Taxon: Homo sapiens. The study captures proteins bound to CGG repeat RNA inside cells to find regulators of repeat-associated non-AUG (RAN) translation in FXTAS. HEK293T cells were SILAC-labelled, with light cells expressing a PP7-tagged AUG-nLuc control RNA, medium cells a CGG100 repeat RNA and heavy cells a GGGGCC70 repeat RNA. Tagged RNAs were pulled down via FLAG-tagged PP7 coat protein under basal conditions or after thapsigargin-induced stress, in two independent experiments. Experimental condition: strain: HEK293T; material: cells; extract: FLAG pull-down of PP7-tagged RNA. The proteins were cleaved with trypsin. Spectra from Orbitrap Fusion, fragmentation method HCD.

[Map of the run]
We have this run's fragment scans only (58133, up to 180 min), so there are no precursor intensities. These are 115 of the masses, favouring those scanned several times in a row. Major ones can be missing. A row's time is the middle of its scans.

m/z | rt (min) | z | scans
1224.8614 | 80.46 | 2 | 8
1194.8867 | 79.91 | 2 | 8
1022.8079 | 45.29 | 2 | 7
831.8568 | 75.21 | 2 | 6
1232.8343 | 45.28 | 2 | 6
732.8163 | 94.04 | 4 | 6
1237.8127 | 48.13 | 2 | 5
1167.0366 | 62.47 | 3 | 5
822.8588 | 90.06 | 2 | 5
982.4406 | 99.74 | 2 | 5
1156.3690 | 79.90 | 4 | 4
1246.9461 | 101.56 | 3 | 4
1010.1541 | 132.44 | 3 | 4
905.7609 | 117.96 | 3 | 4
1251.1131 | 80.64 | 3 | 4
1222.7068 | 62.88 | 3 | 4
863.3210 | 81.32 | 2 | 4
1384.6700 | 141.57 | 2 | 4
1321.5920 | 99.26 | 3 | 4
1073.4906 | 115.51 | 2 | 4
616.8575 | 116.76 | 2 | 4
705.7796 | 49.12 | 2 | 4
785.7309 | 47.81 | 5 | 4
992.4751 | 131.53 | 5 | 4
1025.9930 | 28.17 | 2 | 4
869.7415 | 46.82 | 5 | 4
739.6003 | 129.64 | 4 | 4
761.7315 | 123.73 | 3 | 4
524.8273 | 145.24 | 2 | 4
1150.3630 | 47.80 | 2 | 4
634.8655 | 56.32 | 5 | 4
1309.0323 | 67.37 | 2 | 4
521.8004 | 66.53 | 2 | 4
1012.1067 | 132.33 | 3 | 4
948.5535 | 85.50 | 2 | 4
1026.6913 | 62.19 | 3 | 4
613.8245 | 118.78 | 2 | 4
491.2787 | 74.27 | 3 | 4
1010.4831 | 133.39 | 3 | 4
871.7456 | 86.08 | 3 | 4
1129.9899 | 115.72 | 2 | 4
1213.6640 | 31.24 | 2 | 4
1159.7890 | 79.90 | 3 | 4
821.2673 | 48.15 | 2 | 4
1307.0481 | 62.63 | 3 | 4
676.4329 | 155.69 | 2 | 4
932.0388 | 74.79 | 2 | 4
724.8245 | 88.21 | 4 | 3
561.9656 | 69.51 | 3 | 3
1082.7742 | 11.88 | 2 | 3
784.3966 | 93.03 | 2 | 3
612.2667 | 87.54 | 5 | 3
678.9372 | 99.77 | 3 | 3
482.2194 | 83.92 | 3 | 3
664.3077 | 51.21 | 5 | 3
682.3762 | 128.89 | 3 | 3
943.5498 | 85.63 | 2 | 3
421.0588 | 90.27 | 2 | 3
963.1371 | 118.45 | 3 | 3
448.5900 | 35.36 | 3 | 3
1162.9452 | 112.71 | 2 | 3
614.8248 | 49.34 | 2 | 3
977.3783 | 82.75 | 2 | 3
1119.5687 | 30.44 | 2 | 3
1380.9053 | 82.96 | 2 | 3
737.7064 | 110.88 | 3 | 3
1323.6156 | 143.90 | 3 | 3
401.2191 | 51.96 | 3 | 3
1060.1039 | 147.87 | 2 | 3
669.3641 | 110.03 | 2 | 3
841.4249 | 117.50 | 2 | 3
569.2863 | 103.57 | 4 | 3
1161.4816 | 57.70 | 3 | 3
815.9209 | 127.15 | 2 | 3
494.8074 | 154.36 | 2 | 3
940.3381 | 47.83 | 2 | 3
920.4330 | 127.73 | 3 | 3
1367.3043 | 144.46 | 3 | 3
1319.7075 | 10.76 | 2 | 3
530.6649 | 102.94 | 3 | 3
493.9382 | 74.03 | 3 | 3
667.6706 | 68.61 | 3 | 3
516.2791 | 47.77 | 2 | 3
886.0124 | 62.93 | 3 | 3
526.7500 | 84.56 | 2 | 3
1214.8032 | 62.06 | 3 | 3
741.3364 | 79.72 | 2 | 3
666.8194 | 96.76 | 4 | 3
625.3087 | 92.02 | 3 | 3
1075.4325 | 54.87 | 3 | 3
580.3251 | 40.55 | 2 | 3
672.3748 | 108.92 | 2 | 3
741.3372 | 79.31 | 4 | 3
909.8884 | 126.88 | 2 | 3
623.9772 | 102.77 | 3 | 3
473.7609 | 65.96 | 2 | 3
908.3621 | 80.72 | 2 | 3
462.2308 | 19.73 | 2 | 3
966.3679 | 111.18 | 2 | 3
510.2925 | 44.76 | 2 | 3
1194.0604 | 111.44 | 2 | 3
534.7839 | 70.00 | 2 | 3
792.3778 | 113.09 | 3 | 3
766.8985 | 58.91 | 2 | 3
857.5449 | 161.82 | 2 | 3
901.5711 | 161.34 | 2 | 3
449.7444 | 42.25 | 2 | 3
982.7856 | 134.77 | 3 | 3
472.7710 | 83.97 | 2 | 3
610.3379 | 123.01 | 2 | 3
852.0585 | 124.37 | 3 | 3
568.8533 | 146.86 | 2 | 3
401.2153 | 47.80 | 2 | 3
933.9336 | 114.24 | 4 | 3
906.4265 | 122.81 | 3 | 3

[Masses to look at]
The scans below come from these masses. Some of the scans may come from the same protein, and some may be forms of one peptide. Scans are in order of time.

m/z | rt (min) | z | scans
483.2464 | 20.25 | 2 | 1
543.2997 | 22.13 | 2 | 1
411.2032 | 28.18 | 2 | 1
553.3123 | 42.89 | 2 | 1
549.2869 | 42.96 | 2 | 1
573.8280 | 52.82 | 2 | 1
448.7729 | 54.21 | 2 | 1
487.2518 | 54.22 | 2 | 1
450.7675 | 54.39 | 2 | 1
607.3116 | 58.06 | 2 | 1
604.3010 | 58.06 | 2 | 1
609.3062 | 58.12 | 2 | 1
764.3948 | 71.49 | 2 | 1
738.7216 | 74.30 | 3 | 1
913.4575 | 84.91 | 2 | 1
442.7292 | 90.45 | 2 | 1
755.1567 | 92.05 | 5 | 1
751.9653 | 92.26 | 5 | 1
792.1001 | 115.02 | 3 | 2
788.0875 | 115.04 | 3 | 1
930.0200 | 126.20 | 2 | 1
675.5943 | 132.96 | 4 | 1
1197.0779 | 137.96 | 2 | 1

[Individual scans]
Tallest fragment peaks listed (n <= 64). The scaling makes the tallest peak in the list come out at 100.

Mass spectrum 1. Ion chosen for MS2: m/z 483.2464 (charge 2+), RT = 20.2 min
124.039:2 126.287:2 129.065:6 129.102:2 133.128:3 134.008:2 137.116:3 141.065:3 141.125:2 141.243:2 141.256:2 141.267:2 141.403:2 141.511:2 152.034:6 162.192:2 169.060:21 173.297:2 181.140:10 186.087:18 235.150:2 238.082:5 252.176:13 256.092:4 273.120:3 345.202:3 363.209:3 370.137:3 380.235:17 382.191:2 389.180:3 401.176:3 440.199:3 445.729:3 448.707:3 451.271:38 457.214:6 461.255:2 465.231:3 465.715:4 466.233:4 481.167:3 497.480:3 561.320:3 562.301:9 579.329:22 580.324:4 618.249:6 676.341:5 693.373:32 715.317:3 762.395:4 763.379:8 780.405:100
Best candidate: GQSNQAQAR[Label:13C(6)] [secure]
Labelled peaks:
- b2-NH3+, 169.060
- y1+, 181.140
- b2+, 186.087
- y2-NH3+, 235.150
- y2+, 252.176
- b3-NH3+, 256.092
- b3+, 273.120
- y3-NH3+, 363.209
- b4-NH3+, 370.137
- y3+, 380.235
- y7-NH3++, 382.191
- int. SNQA, 401.176
- y8-H2O++, 445.729
- y4+, 451.271
- y5-NH3+, 562.301
- y5+, 579.329
- y6-NH3+, 676.341
- y6+, 693.373
- y7-H2O+, 762.395
- y7-NH3+, 763.379
- y7+, 780.405

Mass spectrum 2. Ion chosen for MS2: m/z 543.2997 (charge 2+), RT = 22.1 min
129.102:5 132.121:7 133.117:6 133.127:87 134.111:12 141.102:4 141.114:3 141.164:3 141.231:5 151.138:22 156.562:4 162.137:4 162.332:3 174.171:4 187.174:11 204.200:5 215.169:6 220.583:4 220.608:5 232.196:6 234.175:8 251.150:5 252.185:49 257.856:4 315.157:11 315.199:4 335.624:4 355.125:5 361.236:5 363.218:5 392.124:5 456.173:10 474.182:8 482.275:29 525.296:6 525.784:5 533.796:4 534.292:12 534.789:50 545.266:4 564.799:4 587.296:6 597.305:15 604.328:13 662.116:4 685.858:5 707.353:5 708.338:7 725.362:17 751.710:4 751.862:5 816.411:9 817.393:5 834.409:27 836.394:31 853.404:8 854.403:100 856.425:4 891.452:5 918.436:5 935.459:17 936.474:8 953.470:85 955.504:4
Best candidate: K[Label:2H(4)]VEQDTETK[Label:2H(4)] [secure]
Labelled peaks:
- y1-H2O+, 133.127
- y1-NH3+, 134.111
- y1+, 151.138
- a2+, 204.200
- b2-NH3+, 215.169
- b2+, 232.196
- y2-H2O+, 234.175
- y2+, 252.185
- b3+, 361.236
- y3-H2O+, 363.218
- int. EQDT, 474.182
- y4+, 482.275
- precursor-H2O++, 534.292
- precursor-NH3++, 534.789
- b5-NH3+, 587.296
- y5+, 597.305
- b5+, 604.328
- y6-H2O+, 707.353
- y6-NH3+, 708.338
- y6+, 725.362
- b7-H2O+, 816.411
- b7-NH3+, 817.393
- b7+, 834.409
- y7-H2O+, 836.394
- y7+, 854.403
- b8-NH3+, 918.436
- b8+, 935.459
- y8+, 953.470

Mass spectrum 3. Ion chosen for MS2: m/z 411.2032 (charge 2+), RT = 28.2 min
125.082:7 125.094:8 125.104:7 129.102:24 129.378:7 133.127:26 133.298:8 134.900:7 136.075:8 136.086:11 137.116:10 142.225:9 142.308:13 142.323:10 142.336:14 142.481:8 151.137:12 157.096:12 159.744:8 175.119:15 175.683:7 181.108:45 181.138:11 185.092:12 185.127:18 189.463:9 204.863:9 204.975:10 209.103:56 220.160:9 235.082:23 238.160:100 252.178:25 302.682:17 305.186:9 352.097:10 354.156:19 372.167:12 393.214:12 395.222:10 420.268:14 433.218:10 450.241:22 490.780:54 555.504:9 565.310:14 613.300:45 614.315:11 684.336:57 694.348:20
Best candidate: HAYPDGR[Label:13C(6)] [secure]
Labelled peaks:
- imm Y, 136.075
- a2+, 181.108
- y1+, 181.138
- b2+, 209.103
- y2+, 238.160
- b3-H2O+, 354.156
- b3+, 372.167
- y4-NH3+, 433.218
- y4+, 450.241
- y5+, 613.300
- y6+, 684.336

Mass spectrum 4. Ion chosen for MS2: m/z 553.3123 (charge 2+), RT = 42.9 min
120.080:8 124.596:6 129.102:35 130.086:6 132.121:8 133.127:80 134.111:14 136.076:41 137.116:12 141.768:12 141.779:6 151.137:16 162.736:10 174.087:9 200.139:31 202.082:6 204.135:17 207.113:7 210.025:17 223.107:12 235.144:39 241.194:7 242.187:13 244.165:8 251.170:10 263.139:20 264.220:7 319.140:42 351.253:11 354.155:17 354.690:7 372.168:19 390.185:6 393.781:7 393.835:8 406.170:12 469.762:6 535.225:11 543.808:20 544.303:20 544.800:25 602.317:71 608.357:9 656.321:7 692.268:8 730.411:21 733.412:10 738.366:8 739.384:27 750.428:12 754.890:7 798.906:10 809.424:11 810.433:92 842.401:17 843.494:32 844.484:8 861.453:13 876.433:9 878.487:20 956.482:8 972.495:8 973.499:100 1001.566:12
Best candidate: K[Label:2H(4)]YAMEQSIK[Label:2H(4)] [secure]
Labelled peaks:
- y1-H2O+, 133.127
- y1-NH3+, 134.111
- imm Y, 136.076
- y1+, 151.137
- y2+, 264.220
- y3+, 351.253
- precursor-H2O++, 544.303
- precursor-NH3++, 544.800
- y5+, 608.357
- y6+, 739.384
- y7+, 810.433
- b7+, 842.401
- y8-NH3+, 956.482
- y8+, 973.499

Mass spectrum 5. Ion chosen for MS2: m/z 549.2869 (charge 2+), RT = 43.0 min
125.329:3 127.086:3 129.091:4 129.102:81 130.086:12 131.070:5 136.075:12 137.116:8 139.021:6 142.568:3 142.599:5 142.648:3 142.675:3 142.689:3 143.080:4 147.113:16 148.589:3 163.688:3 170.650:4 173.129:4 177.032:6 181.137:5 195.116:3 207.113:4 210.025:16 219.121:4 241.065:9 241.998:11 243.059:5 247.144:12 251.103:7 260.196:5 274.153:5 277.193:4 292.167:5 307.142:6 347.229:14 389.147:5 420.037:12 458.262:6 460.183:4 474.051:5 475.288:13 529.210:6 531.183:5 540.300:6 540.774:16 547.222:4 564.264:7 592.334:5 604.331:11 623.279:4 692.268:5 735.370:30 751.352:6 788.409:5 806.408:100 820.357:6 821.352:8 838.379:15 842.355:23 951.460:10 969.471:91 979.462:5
Best candidate: KYAMEQSIK [secure]
Labelled peaks:
- y1-H2O+, 129.102
- y1-NH3+, 130.086
- imm Y, 136.075
- y1+, 147.113
- y2+, 260.196
- b2-H2O+, 274.153
- b2+, 292.167
- y3+, 347.229
- int. MEQ, 389.147
- y4-NH3+, 458.262
- int. AMEQ, 460.183
- y4+, 475.288
- precursor-NH3++, 540.774
- y5+, 604.331
- y6+, 735.370
- b6+, 751.352
- y7+, 806.408
- b7-NH3+, 821.352
- b7+, 838.379
- b8+, 951.460
- y8+, 969.471

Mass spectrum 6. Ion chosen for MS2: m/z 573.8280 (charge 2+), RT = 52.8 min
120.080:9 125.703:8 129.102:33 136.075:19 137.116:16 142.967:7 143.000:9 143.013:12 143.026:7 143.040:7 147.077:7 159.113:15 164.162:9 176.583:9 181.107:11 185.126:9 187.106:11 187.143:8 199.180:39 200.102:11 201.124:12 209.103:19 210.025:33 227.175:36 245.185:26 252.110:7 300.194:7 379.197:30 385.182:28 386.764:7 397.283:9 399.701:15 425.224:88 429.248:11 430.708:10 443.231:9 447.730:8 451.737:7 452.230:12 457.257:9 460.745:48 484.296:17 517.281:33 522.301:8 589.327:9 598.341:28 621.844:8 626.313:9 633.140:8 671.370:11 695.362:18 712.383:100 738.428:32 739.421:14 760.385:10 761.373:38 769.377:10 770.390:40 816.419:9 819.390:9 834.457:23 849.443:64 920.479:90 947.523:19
Best candidate: ILAHNNFVGR[Label:13C(6)] [secure]
Labelled peaks:
- imm F, 120.080
- int. AH-CO, 181.107
- a2+, 199.180
- int. AH, 209.103
- b2+, 227.175
- int. HN, 252.110
- y7++, 425.224
- y8-NH3++, 452.230
- y8++, 460.745
- y4+, 484.296
- y9++, 517.281
- y5+, 598.341
- y6-NH3+, 695.362
- y6+, 712.383
- y7+, 849.443
- y8+, 920.479

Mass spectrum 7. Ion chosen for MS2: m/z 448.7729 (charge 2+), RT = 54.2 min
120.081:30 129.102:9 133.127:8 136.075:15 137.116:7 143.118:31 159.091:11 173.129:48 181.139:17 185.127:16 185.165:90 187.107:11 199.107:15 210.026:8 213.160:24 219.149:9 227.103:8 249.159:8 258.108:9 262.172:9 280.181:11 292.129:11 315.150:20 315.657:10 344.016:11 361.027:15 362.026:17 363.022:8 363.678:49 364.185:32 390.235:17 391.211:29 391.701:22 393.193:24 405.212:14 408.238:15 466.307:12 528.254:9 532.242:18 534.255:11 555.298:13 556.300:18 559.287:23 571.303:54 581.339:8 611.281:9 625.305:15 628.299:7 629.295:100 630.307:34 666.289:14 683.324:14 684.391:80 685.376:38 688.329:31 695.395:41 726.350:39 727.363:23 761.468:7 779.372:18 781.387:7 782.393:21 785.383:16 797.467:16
Best candidate: VIIYQEK[Label:2H(4)] [secure]
Labelled peaks:
- y1-H2O+, 133.127
- imm Y, 136.075
- a2+, 185.165
- b2+, 213.160
- y2-H2O+, 262.172
- y2+, 280.181
- y3-NH3+, 391.211
- int. IYQ, 405.212
- y3+, 408.238
- int. IYQE, 534.255
- y4+, 571.303
- y5+, 684.391
- y6+, 797.467

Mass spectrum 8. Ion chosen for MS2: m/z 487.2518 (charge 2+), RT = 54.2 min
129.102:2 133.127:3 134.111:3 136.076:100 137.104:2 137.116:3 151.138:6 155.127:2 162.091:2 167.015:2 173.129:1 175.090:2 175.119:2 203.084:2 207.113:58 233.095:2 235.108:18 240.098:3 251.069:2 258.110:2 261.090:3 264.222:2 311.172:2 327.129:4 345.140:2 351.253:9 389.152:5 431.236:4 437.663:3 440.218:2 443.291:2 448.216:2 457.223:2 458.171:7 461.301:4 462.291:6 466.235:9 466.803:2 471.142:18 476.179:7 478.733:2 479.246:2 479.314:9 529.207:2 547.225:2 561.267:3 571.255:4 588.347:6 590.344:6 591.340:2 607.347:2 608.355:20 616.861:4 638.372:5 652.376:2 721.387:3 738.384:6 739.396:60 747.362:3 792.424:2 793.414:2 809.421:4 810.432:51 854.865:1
Against scan 4, this peptide measures about 132.12 Da lighter. Recurring here: scan 4's y1+, y2+, y3+, y5+, y6+ and y7+.
Best candidate: YAMEQSIK[Label:2H(4)] [secure]
Labelled peaks:
- y1-H2O+, 133.127
- y1-NH3+, 134.111
- imm Y, 136.076
- y1+, 151.138
- int. AM-CO, 175.090
- int. AM, 203.084
- a2+, 207.113
- int. ME-CO, 233.095
- b2+, 235.108
- int. EQ-H2O, 240.098
- int. EQ, 258.110
- int. ME, 261.090
- y2+, 264.222
- int. EQS-H2O, 327.129
- int. EQS, 345.140
- y3+, 351.253
- int. MEQ, 389.152
- y4-H2O+, 461.301
- int. MEQS, 476.179
- precursor-NH3++, 478.733
- y4+, 479.314
- y5-H2O+, 590.344
- y5+, 608.355
- y6-H2O+, 721.387
- y6+, 739.396
- y7-H2O+, 792.424
- y7-NH3+, 793.414
- y7+, 810.432

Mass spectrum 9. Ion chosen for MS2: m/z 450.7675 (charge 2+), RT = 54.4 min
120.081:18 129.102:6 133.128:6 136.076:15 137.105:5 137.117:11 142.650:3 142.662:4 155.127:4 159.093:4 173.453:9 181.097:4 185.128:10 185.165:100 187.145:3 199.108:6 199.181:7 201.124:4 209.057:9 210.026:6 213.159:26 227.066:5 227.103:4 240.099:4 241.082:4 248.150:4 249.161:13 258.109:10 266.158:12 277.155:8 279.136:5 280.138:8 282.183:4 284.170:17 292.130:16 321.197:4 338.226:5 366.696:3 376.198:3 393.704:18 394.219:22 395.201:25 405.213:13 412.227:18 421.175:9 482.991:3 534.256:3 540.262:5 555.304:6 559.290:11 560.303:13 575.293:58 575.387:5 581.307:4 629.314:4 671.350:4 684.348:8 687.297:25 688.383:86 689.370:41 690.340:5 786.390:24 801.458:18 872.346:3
Against scan 7, this peptide measures about 3.99 Da heavier. Recurring here: that scan's b2+. Shifted by that mass: that scan's y2+ to 284.170, y3+ to 412.227, y4+ to 575.293, y5+ to 688.383, y6+ to 801.458.
Best candidate: VIIYQEK[Label:13C(6)15N(2)] [secure]
Labelled peaks:
- imm Y, 136.076
- y1-H2O+, 137.117
- y1+, 155.127
- a2+, 185.165
- b2+, 213.159
- int. QE-H2O, 240.099
- int. IY-CO, 249.161
- int. QE, 258.109
- y2-H2O+, 266.158
- int. IY, 277.155
- y2+, 284.170
- int. YQ, 292.130
- y3-H2O+, 394.219
- y3-NH3+, 395.201
- int. IYQ, 405.213
- y3+, 412.227
- int. YQE, 421.175
- int. IYQE, 534.256
- y4+, 575.293
- y5-NH3+, 671.350
- y5+, 688.383
- y6+, 801.458

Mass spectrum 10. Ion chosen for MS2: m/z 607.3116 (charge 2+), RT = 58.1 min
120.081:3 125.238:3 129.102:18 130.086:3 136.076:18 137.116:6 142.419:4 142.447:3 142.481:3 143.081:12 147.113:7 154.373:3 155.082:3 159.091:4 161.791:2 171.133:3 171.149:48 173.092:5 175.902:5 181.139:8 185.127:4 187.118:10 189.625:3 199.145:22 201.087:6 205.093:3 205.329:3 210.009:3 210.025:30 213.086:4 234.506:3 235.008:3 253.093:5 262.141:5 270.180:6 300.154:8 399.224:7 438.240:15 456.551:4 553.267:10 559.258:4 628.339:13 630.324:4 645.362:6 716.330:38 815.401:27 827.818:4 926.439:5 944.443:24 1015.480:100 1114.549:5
Best candidate: VVAEVYDQER[Label:13C(6)] [secure]
Labelled peaks:
- imm Y, 136.076
- a2+, 171.149
- int. AE-CO, 173.092
- y1+, 181.139
- b2+, 199.145
- int. AE, 201.087
- b3+, 270.180
- int. VAE, 300.154
- b4+, 399.224
- y3+, 438.240
- y4+, 553.267
- y5+, 716.330
- y6+, 815.401
- y7-H2O+, 926.439
- y7+, 944.443
- y8+, 1015.480
- y9+, 1114.549

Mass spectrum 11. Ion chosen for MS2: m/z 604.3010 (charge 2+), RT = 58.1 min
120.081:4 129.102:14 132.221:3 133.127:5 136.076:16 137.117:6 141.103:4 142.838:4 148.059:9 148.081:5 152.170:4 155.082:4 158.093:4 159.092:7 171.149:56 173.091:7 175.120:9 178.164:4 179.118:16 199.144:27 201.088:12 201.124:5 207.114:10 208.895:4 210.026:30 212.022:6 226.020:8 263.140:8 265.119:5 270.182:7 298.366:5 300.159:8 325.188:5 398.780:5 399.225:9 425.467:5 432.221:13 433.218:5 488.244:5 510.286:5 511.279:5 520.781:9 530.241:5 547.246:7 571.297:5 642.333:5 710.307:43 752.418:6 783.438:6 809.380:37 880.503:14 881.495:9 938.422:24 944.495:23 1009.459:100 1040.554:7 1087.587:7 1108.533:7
Compared with scan 10, the neutral mass is about 6.02 Da lighter. Shared peaks include scan 10's b2+, b3+ and b4+. Shifted by that mass: scan 10's y1+ to 175.120, y3+ to 432.221, y4+ to 547.246, y5+ to 710.307, y6+ to 809.380.
Best candidate: VVAEVYDQER [secure]
Labelled peaks:
- imm Y, 136.076
- y1-NH3+, 158.093
- a2+, 171.149
- int. AE-CO, 173.091
- y1+, 175.120
- b2+, 199.144
- int. AE, 201.088
- int. VY, 263.140
- b3+, 270.182
- int. VAE, 300.159
- b4+, 399.225
- y3+, 432.221
- y4+, 547.246
- y5+, 710.307
- y6+, 809.380
- y7+, 938.422
- y8+, 1009.459
- y9+, 1108.533

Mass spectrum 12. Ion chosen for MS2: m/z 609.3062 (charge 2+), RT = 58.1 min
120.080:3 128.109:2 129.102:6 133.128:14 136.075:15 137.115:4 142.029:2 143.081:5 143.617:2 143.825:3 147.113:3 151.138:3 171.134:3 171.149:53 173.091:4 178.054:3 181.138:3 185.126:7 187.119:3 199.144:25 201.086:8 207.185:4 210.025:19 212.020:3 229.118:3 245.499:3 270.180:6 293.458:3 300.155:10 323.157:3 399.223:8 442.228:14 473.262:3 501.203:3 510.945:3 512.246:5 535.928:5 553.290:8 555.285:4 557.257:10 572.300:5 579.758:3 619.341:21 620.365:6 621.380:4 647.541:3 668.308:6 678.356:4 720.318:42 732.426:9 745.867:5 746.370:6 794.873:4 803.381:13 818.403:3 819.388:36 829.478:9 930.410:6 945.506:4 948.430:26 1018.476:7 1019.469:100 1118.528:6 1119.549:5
Compared with scan 11, this peptide measures about 10.01 Da heavier. Shared peaks include scan 11's b2+, b3+ and b4+. Moved by the same mass: scan 11's y1+ to 185.126, y3+ to 442.228, y4+ to 557.257, y5+ to 720.318, y6+ to 819.388.
Best candidate: VVAEVYDQER[Label:13C(6)15N(4)] [secure]
Labelled peaks:
- imm Y, 136.075
- a2+, 171.149
- int. AE-CO, 173.091
- y1+, 185.126
- b2+, 199.144
- int. AE, 201.086
- int. EV, 229.118
- b3+, 270.180
- int. VAE, 300.155
- b4+, 399.223
- y3+, 442.228
- y4+, 557.257
- y5+, 720.318
- y6+, 819.388
- y7-H2O+, 930.410
- y7+, 948.430
- y8+, 1019.469
- y9+, 1118.528

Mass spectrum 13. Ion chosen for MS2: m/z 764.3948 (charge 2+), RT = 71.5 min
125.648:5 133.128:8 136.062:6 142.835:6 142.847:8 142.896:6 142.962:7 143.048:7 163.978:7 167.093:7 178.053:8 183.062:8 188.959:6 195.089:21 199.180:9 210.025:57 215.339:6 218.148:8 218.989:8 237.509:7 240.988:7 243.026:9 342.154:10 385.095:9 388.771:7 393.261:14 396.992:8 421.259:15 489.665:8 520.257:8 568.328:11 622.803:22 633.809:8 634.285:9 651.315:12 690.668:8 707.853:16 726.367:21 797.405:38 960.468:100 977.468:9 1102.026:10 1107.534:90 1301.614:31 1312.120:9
Best candidate: IIGHFYASQMAQR[Label:13C(6)] [secure]
Labelled peaks:
- int. GH-CO, 167.093
- int. GH, 195.089
- a2+, 199.180
- int. GHF, 342.154
- a4+, 393.261
- b4+, 421.259
- b5+, 568.328
- y10++, 622.803
- y11++, 651.315
- y12++, 707.853
- y6+, 726.367
- y7+, 797.405
- y8+, 960.468
- y9+, 1107.534
- y11+, 1301.614

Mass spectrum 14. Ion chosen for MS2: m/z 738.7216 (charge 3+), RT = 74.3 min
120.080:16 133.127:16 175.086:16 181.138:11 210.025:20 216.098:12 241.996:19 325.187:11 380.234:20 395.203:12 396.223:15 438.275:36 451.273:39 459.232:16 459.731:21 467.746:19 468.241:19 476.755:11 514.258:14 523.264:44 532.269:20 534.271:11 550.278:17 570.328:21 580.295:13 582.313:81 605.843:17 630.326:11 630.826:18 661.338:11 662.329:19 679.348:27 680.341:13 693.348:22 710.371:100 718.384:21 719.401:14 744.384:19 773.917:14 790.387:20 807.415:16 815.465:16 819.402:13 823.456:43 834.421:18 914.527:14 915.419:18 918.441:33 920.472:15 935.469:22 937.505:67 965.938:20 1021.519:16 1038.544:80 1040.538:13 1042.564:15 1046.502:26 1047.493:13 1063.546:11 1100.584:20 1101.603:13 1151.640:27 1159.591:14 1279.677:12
Best candidate: QTIAHQQQQLTNLQMAAQR[Label:13C(6)] [secure]
Labelled peaks:
- y1+, 181.138
- int. TN, 216.098
- b3-H2O+, 325.187
- y3+, 380.234
- b7-H2O++, 395.203
- b4-H2O+, 396.223
- y4+, 451.273
- b8-H2O++, 459.232
- b8-NH3++, 459.731
- b8++, 468.241
- b9-H2O++, 523.264
- b9++, 532.269
- b5-NH3+, 534.271
- b10-NH3++, 580.295
- y5+, 582.313
- b11-H2O++, 630.326
- b11-NH3++, 630.826
- b6-H2O+, 661.338
- b6-NH3+, 662.329
- b6+, 679.348
- y6-NH3+, 693.348
- y6+, 710.371
- b13-NH3++, 744.384
- b7-NH3+, 790.387
- b7+, 807.415
- y7+, 823.456
- b8-NH3+, 918.441
- y8-NH3+, 920.472
- b8+, 935.469
- y8+, 937.505
- y9-NH3+, 1021.519
- y9+, 1038.544
- b9-NH3+, 1046.502
- b9+, 1063.546
- y10+, 1151.640
- b10-NH3+, 1159.591
- y11+, 1279.677

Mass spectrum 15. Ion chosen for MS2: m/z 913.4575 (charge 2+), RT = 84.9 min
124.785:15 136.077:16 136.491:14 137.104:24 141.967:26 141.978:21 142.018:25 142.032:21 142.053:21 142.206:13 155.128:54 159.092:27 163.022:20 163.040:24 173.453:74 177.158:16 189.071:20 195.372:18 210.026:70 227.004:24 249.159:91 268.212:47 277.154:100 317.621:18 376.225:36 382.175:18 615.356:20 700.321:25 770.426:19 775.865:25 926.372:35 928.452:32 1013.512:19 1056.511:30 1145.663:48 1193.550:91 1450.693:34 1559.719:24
Best candidate: IYVASVHQDLSDDDIK[Label:13C(6)15N(2)] [secure]
Labelled peaks:
- imm Y, 136.077
- y1+, 155.128
- a2+, 249.159
- y2+, 268.212
- b2+, 277.154
- b3+, 376.225
- b6-H2O+, 615.356
- y6+, 700.321
- b7+, 770.426
- y8+, 928.452
- b9+, 1013.512
- y9+, 1056.511
- y10+, 1193.550
- y13+, 1450.693

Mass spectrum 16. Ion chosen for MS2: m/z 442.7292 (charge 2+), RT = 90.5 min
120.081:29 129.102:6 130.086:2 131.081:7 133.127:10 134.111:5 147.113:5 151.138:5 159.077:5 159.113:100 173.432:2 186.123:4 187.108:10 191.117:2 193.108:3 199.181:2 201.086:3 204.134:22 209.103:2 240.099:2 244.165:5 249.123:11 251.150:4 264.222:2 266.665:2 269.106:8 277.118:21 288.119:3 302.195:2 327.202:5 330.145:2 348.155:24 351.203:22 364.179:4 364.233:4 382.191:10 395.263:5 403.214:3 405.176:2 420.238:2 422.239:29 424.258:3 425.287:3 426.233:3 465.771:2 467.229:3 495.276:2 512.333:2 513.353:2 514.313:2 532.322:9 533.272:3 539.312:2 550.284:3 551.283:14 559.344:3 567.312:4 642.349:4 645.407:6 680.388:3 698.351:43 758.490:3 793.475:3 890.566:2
Best candidate: SVFEAFGK [secure]
Labelled peaks:
- imm F, 120.081
- y1-H2O+, 129.102
- y1-NH3+, 130.086
- y1+, 147.113
- a2+, 159.113
- y2-H2O+, 186.123
- b2+, 187.108
- int. EA, 201.086
- y2+, 204.134
- int. FE-CO, 249.123
- int. FE, 277.118
- int. FEA-H2O, 330.145
- int. FEA, 348.155
- y3+, 351.203
- int. EAFG, 405.176
- y4+, 422.239
- y5-H2O+, 533.272
- y5+, 551.283
- y6+, 698.351

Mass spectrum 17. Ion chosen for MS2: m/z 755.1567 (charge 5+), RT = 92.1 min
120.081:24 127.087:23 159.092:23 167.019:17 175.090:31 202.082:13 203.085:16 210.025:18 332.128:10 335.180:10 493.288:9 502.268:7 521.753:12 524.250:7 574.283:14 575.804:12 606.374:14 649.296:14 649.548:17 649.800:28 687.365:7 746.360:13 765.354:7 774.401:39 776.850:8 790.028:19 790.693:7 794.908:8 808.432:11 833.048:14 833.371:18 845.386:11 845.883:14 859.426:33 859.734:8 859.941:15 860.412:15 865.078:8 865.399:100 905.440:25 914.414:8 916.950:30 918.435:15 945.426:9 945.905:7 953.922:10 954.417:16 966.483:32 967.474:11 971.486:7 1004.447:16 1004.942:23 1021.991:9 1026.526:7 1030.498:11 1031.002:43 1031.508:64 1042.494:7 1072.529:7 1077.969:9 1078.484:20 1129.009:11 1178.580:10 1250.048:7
Best candidate: K[Label:13C(6)15N(2)]EK[Label:13C(6)15N(2)]EEEELFPESER[Label:13C(6)15N(4)]PEMLSEQEHMSISGSSAR[Label:13C(6)15N(4)] [probable]
Labelled peaks:
- imm F, 120.081
- y7-H2O++, 335.180
- y10++, 521.753
- int. R[Label:13C(6)15N(4)]PEM, 524.250
- y6+, 574.283
- y7+, 687.365
- b12++, 746.360
- y8+, 774.401
- y21+++, 790.028
- y22+++, 833.048
- y23+++, 865.399
- y9+, 905.440
- y24+++, 914.414
- b7+, 918.435
- b8+, 1031.508
- y10+, 1042.494
- b9+, 1178.580

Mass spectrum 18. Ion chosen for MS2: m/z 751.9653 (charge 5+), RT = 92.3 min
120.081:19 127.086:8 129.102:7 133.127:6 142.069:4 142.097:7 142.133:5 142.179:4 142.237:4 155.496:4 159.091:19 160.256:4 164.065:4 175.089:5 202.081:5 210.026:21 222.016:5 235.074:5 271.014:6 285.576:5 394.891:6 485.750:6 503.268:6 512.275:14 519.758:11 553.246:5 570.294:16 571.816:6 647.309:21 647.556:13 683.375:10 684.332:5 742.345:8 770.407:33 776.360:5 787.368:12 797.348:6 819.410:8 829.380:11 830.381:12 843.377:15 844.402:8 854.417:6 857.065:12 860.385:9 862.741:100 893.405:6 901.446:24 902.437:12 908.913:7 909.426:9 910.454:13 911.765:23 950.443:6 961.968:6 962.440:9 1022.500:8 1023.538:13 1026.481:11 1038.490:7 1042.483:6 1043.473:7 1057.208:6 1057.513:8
Best candidate: K[Label:2H(4)]EK[Label:2H(4)]EEEELFPESER[Label:13C(6)]PEMLSEQEHMSISGSSAR[Label:13C(6)] [probable]
Labelled peaks:
- imm F, 120.081
- b8-H2O++, 503.268
- b8++, 512.275
- y10++, 519.758
- y6+, 570.294
- y7+, 683.375
- y8+, 770.407
- y21+++, 787.368
- y22+++, 830.381
- y23+++, 862.741
- y9+, 901.446
- b7+, 910.454
- y24+++, 911.765
- b8+, 1023.538
- y10+, 1038.490
- b17-H2O++, 1057.513

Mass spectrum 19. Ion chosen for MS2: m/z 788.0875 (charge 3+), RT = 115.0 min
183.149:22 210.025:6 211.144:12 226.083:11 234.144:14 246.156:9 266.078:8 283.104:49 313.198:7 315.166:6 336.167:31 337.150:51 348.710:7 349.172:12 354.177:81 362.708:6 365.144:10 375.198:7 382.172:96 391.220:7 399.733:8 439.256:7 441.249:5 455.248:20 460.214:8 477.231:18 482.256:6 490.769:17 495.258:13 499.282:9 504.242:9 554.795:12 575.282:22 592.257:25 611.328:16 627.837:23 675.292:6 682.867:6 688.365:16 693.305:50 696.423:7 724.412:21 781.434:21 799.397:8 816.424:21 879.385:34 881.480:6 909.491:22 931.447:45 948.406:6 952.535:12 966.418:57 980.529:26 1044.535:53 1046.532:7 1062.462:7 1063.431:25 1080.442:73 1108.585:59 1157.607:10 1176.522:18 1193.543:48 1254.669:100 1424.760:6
Best candidate: VGRPSNIGQAQPIIDQLAEEAR [secure]
Labelled peaks:
- int. PI-CO, 183.149
- int. PI, 211.144
- y2+, 246.156
- b3+, 313.198
- int. SNI, 315.166
- y6-NH3++, 336.167
- b7++, 362.708
- y3+, 375.198
- b8++, 391.220
- int. PIID, 439.256
- b9++, 455.248
- b10-NH3++, 482.256
- b10++, 490.769
- y4+, 504.242
- b11++, 554.795
- y5+, 575.282
- b6+, 611.328
- y11++, 627.837
- y12-H2O++, 682.867
- y6+, 688.365
- b7+, 724.412
- b8+, 781.434
- y7-NH3+, 799.397
- y7+, 816.424
- b9+, 909.491
- y8+, 931.447
- a10+, 952.535
- b10+, 980.529
- y9+, 1044.535
- b11+, 1108.585
- y10+, 1157.607
- y11+, 1254.669

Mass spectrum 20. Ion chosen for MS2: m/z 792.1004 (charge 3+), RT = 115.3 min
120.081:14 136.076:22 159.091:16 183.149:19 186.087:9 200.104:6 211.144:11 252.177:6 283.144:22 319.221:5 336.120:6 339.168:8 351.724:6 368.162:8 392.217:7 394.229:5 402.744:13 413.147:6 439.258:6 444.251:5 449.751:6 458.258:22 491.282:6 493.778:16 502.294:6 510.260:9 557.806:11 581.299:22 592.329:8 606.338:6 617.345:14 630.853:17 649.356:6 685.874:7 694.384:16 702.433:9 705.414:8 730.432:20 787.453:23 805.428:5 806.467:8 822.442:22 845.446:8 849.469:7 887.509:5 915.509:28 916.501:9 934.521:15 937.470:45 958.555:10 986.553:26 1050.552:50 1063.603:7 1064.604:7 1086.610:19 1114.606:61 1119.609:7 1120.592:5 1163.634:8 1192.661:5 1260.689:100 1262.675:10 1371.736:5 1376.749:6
Best candidate: VGR[Label:13C(6)]PSNIGQAQPIIDQLAEEAR[Label:13C(6)] [secure]
Labelled peaks:
- int. PI-CO, 183.149
- int. GQ, 186.087
- int. QA, 200.104
- int. PI, 211.144
- y2+, 252.177
- b3+, 319.221
- b8++, 394.229
- int. PIID, 439.258
- b9-NH3++, 449.751
- b9++, 458.258
- b10++, 493.778
- y4+, 510.260
- b11++, 557.806
- y5+, 581.299
- b12++, 606.338
- b6+, 617.345
- y11++, 630.853
- y12-H2O++, 685.874
- y6+, 694.384
- a7+, 702.433
- b7+, 730.432
- b8+, 787.453
- y7+, 822.442
- b9+, 915.509
- y8+, 937.470
- a10+, 958.555
- b10+, 986.553
- y9+, 1050.552
- a11+, 1086.610
- b11+, 1114.606
- y10+, 1163.634
- y11+, 1260.689
- y12-NH3+, 1371.736

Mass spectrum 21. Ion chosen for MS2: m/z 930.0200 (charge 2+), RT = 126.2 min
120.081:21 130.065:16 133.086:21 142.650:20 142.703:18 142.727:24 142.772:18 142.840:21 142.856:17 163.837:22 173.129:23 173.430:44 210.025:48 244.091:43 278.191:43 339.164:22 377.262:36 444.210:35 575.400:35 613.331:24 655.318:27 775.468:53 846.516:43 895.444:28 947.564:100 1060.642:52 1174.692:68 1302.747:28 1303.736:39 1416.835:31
Best candidate: TVNELQNLTAAEVVVPR[Label:13C(6)] [secure]
Labelled peaks:
- a2+, 173.129
- y2+, 278.191
- y3+, 377.262
- b4+, 444.210
- y5+, 575.400
- y7+, 775.468
- y8+, 846.516
- b8-NH3+, 895.444
- y9+, 947.564
- y10+, 1060.642
- y11+, 1174.692
- y12+, 1302.747

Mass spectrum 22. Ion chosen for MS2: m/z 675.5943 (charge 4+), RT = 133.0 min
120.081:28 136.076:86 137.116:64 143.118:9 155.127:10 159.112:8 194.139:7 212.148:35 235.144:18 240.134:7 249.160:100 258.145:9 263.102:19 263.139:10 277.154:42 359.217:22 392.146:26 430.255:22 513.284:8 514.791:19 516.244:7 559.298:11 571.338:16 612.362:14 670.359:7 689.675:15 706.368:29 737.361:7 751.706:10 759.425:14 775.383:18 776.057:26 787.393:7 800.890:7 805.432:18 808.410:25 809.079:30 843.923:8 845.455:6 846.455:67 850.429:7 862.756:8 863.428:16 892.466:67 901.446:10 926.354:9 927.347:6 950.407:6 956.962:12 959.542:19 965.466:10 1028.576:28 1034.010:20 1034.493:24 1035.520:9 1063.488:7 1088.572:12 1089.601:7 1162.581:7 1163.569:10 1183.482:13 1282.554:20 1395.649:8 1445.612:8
Best candidate: IYVASVHQDLSDDDIK[Label:13C(6)15N(2)]SVFEAFGK[Label:13C(6)15N(2)] [secure]
Labelled peaks:
- imm F, 120.081
- imm Y, 136.076
- y1-H2O+, 137.116
- y1+, 155.127
- y2-H2O+, 194.139
- y2+, 212.148
- int. YV-CO, 235.144
- int. VAS-H2O, 240.134
- a2+, 249.160
- int. VAS, 258.145
- int. YV, 263.139
- b2+, 277.154
- y3+, 359.217
- y4+, 430.255
- y9++, 514.791
- y5+, 559.298
- y10++, 571.338
- y18+++, 689.675
- y6+, 706.368
- y20+++, 751.706
- y21+++, 775.383
- y14++, 787.393
- y7+, 805.432
- y22+++, 808.410
- y15++, 843.923
- y23+++, 862.756
- y8+, 892.466
- y16++, 901.446
- y17-NH3++, 956.962
- y17++, 965.466
- y9+, 1028.576
- y18++, 1034.010
- y21++, 1162.581

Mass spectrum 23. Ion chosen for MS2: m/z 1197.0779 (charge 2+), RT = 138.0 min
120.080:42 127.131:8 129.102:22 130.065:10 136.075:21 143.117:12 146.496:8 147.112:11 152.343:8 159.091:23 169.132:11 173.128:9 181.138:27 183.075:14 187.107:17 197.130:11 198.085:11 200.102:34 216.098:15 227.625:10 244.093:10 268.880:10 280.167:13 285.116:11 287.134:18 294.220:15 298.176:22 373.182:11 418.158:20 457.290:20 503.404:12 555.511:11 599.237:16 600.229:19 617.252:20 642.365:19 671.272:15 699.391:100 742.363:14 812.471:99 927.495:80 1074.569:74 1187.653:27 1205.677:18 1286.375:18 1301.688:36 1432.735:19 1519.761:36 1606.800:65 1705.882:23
Best candidate: AQSSQDAVSSMNLFDLGGQYLR[Label:13C(6)] [secure]
Labelled peaks:
- imm F, 120.080
- imm Y, 136.075
- y1+, 181.138
- b2-NH3+, 183.075
- int. VS, 187.107
- int. QS-H2O, 198.085
- b2+, 200.102
- int. QS, 216.098
- int. QD, 244.093
- b3+, 287.134
- y2+, 294.220
- int. SSQD, 418.158
- y3+, 457.290
- b6-H2O+, 599.237
- b6-NH3+, 600.229
- b6+, 617.252
- y5+, 642.365
- b7-NH3+, 671.272
- y6+, 699.391
- y7+, 812.471
- y8+, 927.495
- y9+, 1074.569
- y10+, 1187.653
- y11+, 1301.688
- y12+, 1432.735
- y13+, 1519.761
- y14+, 1606.800
- y15+, 1705.882

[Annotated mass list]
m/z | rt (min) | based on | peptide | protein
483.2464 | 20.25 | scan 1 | GQSNQAQAR[Label:13C(6)] | IGF2BP1
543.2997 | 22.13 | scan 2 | K[Label:2H(4)]VEQDTETK[Label:2H(4)] | IGF2BP1
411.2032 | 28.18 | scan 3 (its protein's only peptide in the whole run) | HAYPDGR[Label:13C(6)] | MKRN2 (or a close relative) (rests on one peptide)
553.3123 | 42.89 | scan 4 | K[Label:2H(4)]YAMEQSIK[Label:2H(4)] | PUF60
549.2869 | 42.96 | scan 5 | KYAMEQSIK | PUF60
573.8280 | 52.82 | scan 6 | ILAHNNFVGR[Label:13C(6)] | IGF2BP1 (or a close relative)
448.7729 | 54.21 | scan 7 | VIIYQEK[Label:2H(4)] | PUF60
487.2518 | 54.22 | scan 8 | YAMEQSIK[Label:2H(4)] | PUF60
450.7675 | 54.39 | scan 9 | VIIYQEK[Label:13C(6)15N(2)] | PUF60
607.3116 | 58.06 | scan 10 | VVAEVYDQER[Label:13C(6)] | PUF60
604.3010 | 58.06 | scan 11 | VVAEVYDQER | PUF60
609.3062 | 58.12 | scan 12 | VVAEVYDQER[Label:13C(6)15N(4)] | PUF60
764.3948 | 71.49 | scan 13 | IIGHFYASQMAQR[Label:13C(6)] | IGF2BP1
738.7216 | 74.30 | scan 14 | QTIAHQQQQLTNLQMAAQR[Label:13C(6)] | a variant or close relative of PUF60
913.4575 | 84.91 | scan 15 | IYVASVHQDLSDDDIK[Label:13C(6)15N(2)] | PUF60
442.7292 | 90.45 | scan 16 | SVFEAFGK | PUF60
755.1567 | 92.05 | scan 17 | K[Label:13C(6)15N(2)]EK[Label:13C(6)15N(2)]EEEELFPESER[Label:13C(6)15N(4)]PEMLSEQEHMSISGSSAR[Label:13C(6)15N(4)] | PUF60
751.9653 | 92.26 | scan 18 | K[Label:2H(4)]EK[Label:2H(4)]EEEELFPESER[Label:13C(6)]PEMLSEQEHMSISGSSAR[Label:13C(6)] | PUF60
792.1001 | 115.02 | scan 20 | VGR[Label:13C(6)]PSNIGQAQPIIDQLAEEAR[Label:13C(6)] | PUF60
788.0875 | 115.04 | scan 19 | VGRPSNIGQAQPIIDQLAEEAR | PUF60
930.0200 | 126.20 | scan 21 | TVNELQNLTAAEVVVPR[Label:13C(6)] | IGF2BP1
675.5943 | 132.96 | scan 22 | IYVASVHQDLSDDDIK[Label:13C(6)15N(2)]SVFEAFGK[Label:13C(6)15N(2)] | PUF60
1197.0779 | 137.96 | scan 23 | AQSSQDAVSSMNLFDLGGQYLR[Label:13C(6)] | PUF60

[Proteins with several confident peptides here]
- Scans 1, 2, 6, 13 and 21: 5 peptides of Insulin-like growth factor 2 mRNA-binding protein 1 (IGF2BP1, Q9NZI8). These scans cover residues 281-290, 301-309, 509-525, 539-551 and 567-575 of its 577 residues. 1 of the peptides could also come from a close relative.
- Scans 4, 5, 7, 8, 9, 10, 11, 12, 14, 15, 16, 17, 18, 19, 20, 22 and 23: 11 peptides of Poly(U)-binding-splicing factor PUF60 (PUF60, Q9UHX1) or of its close relatives.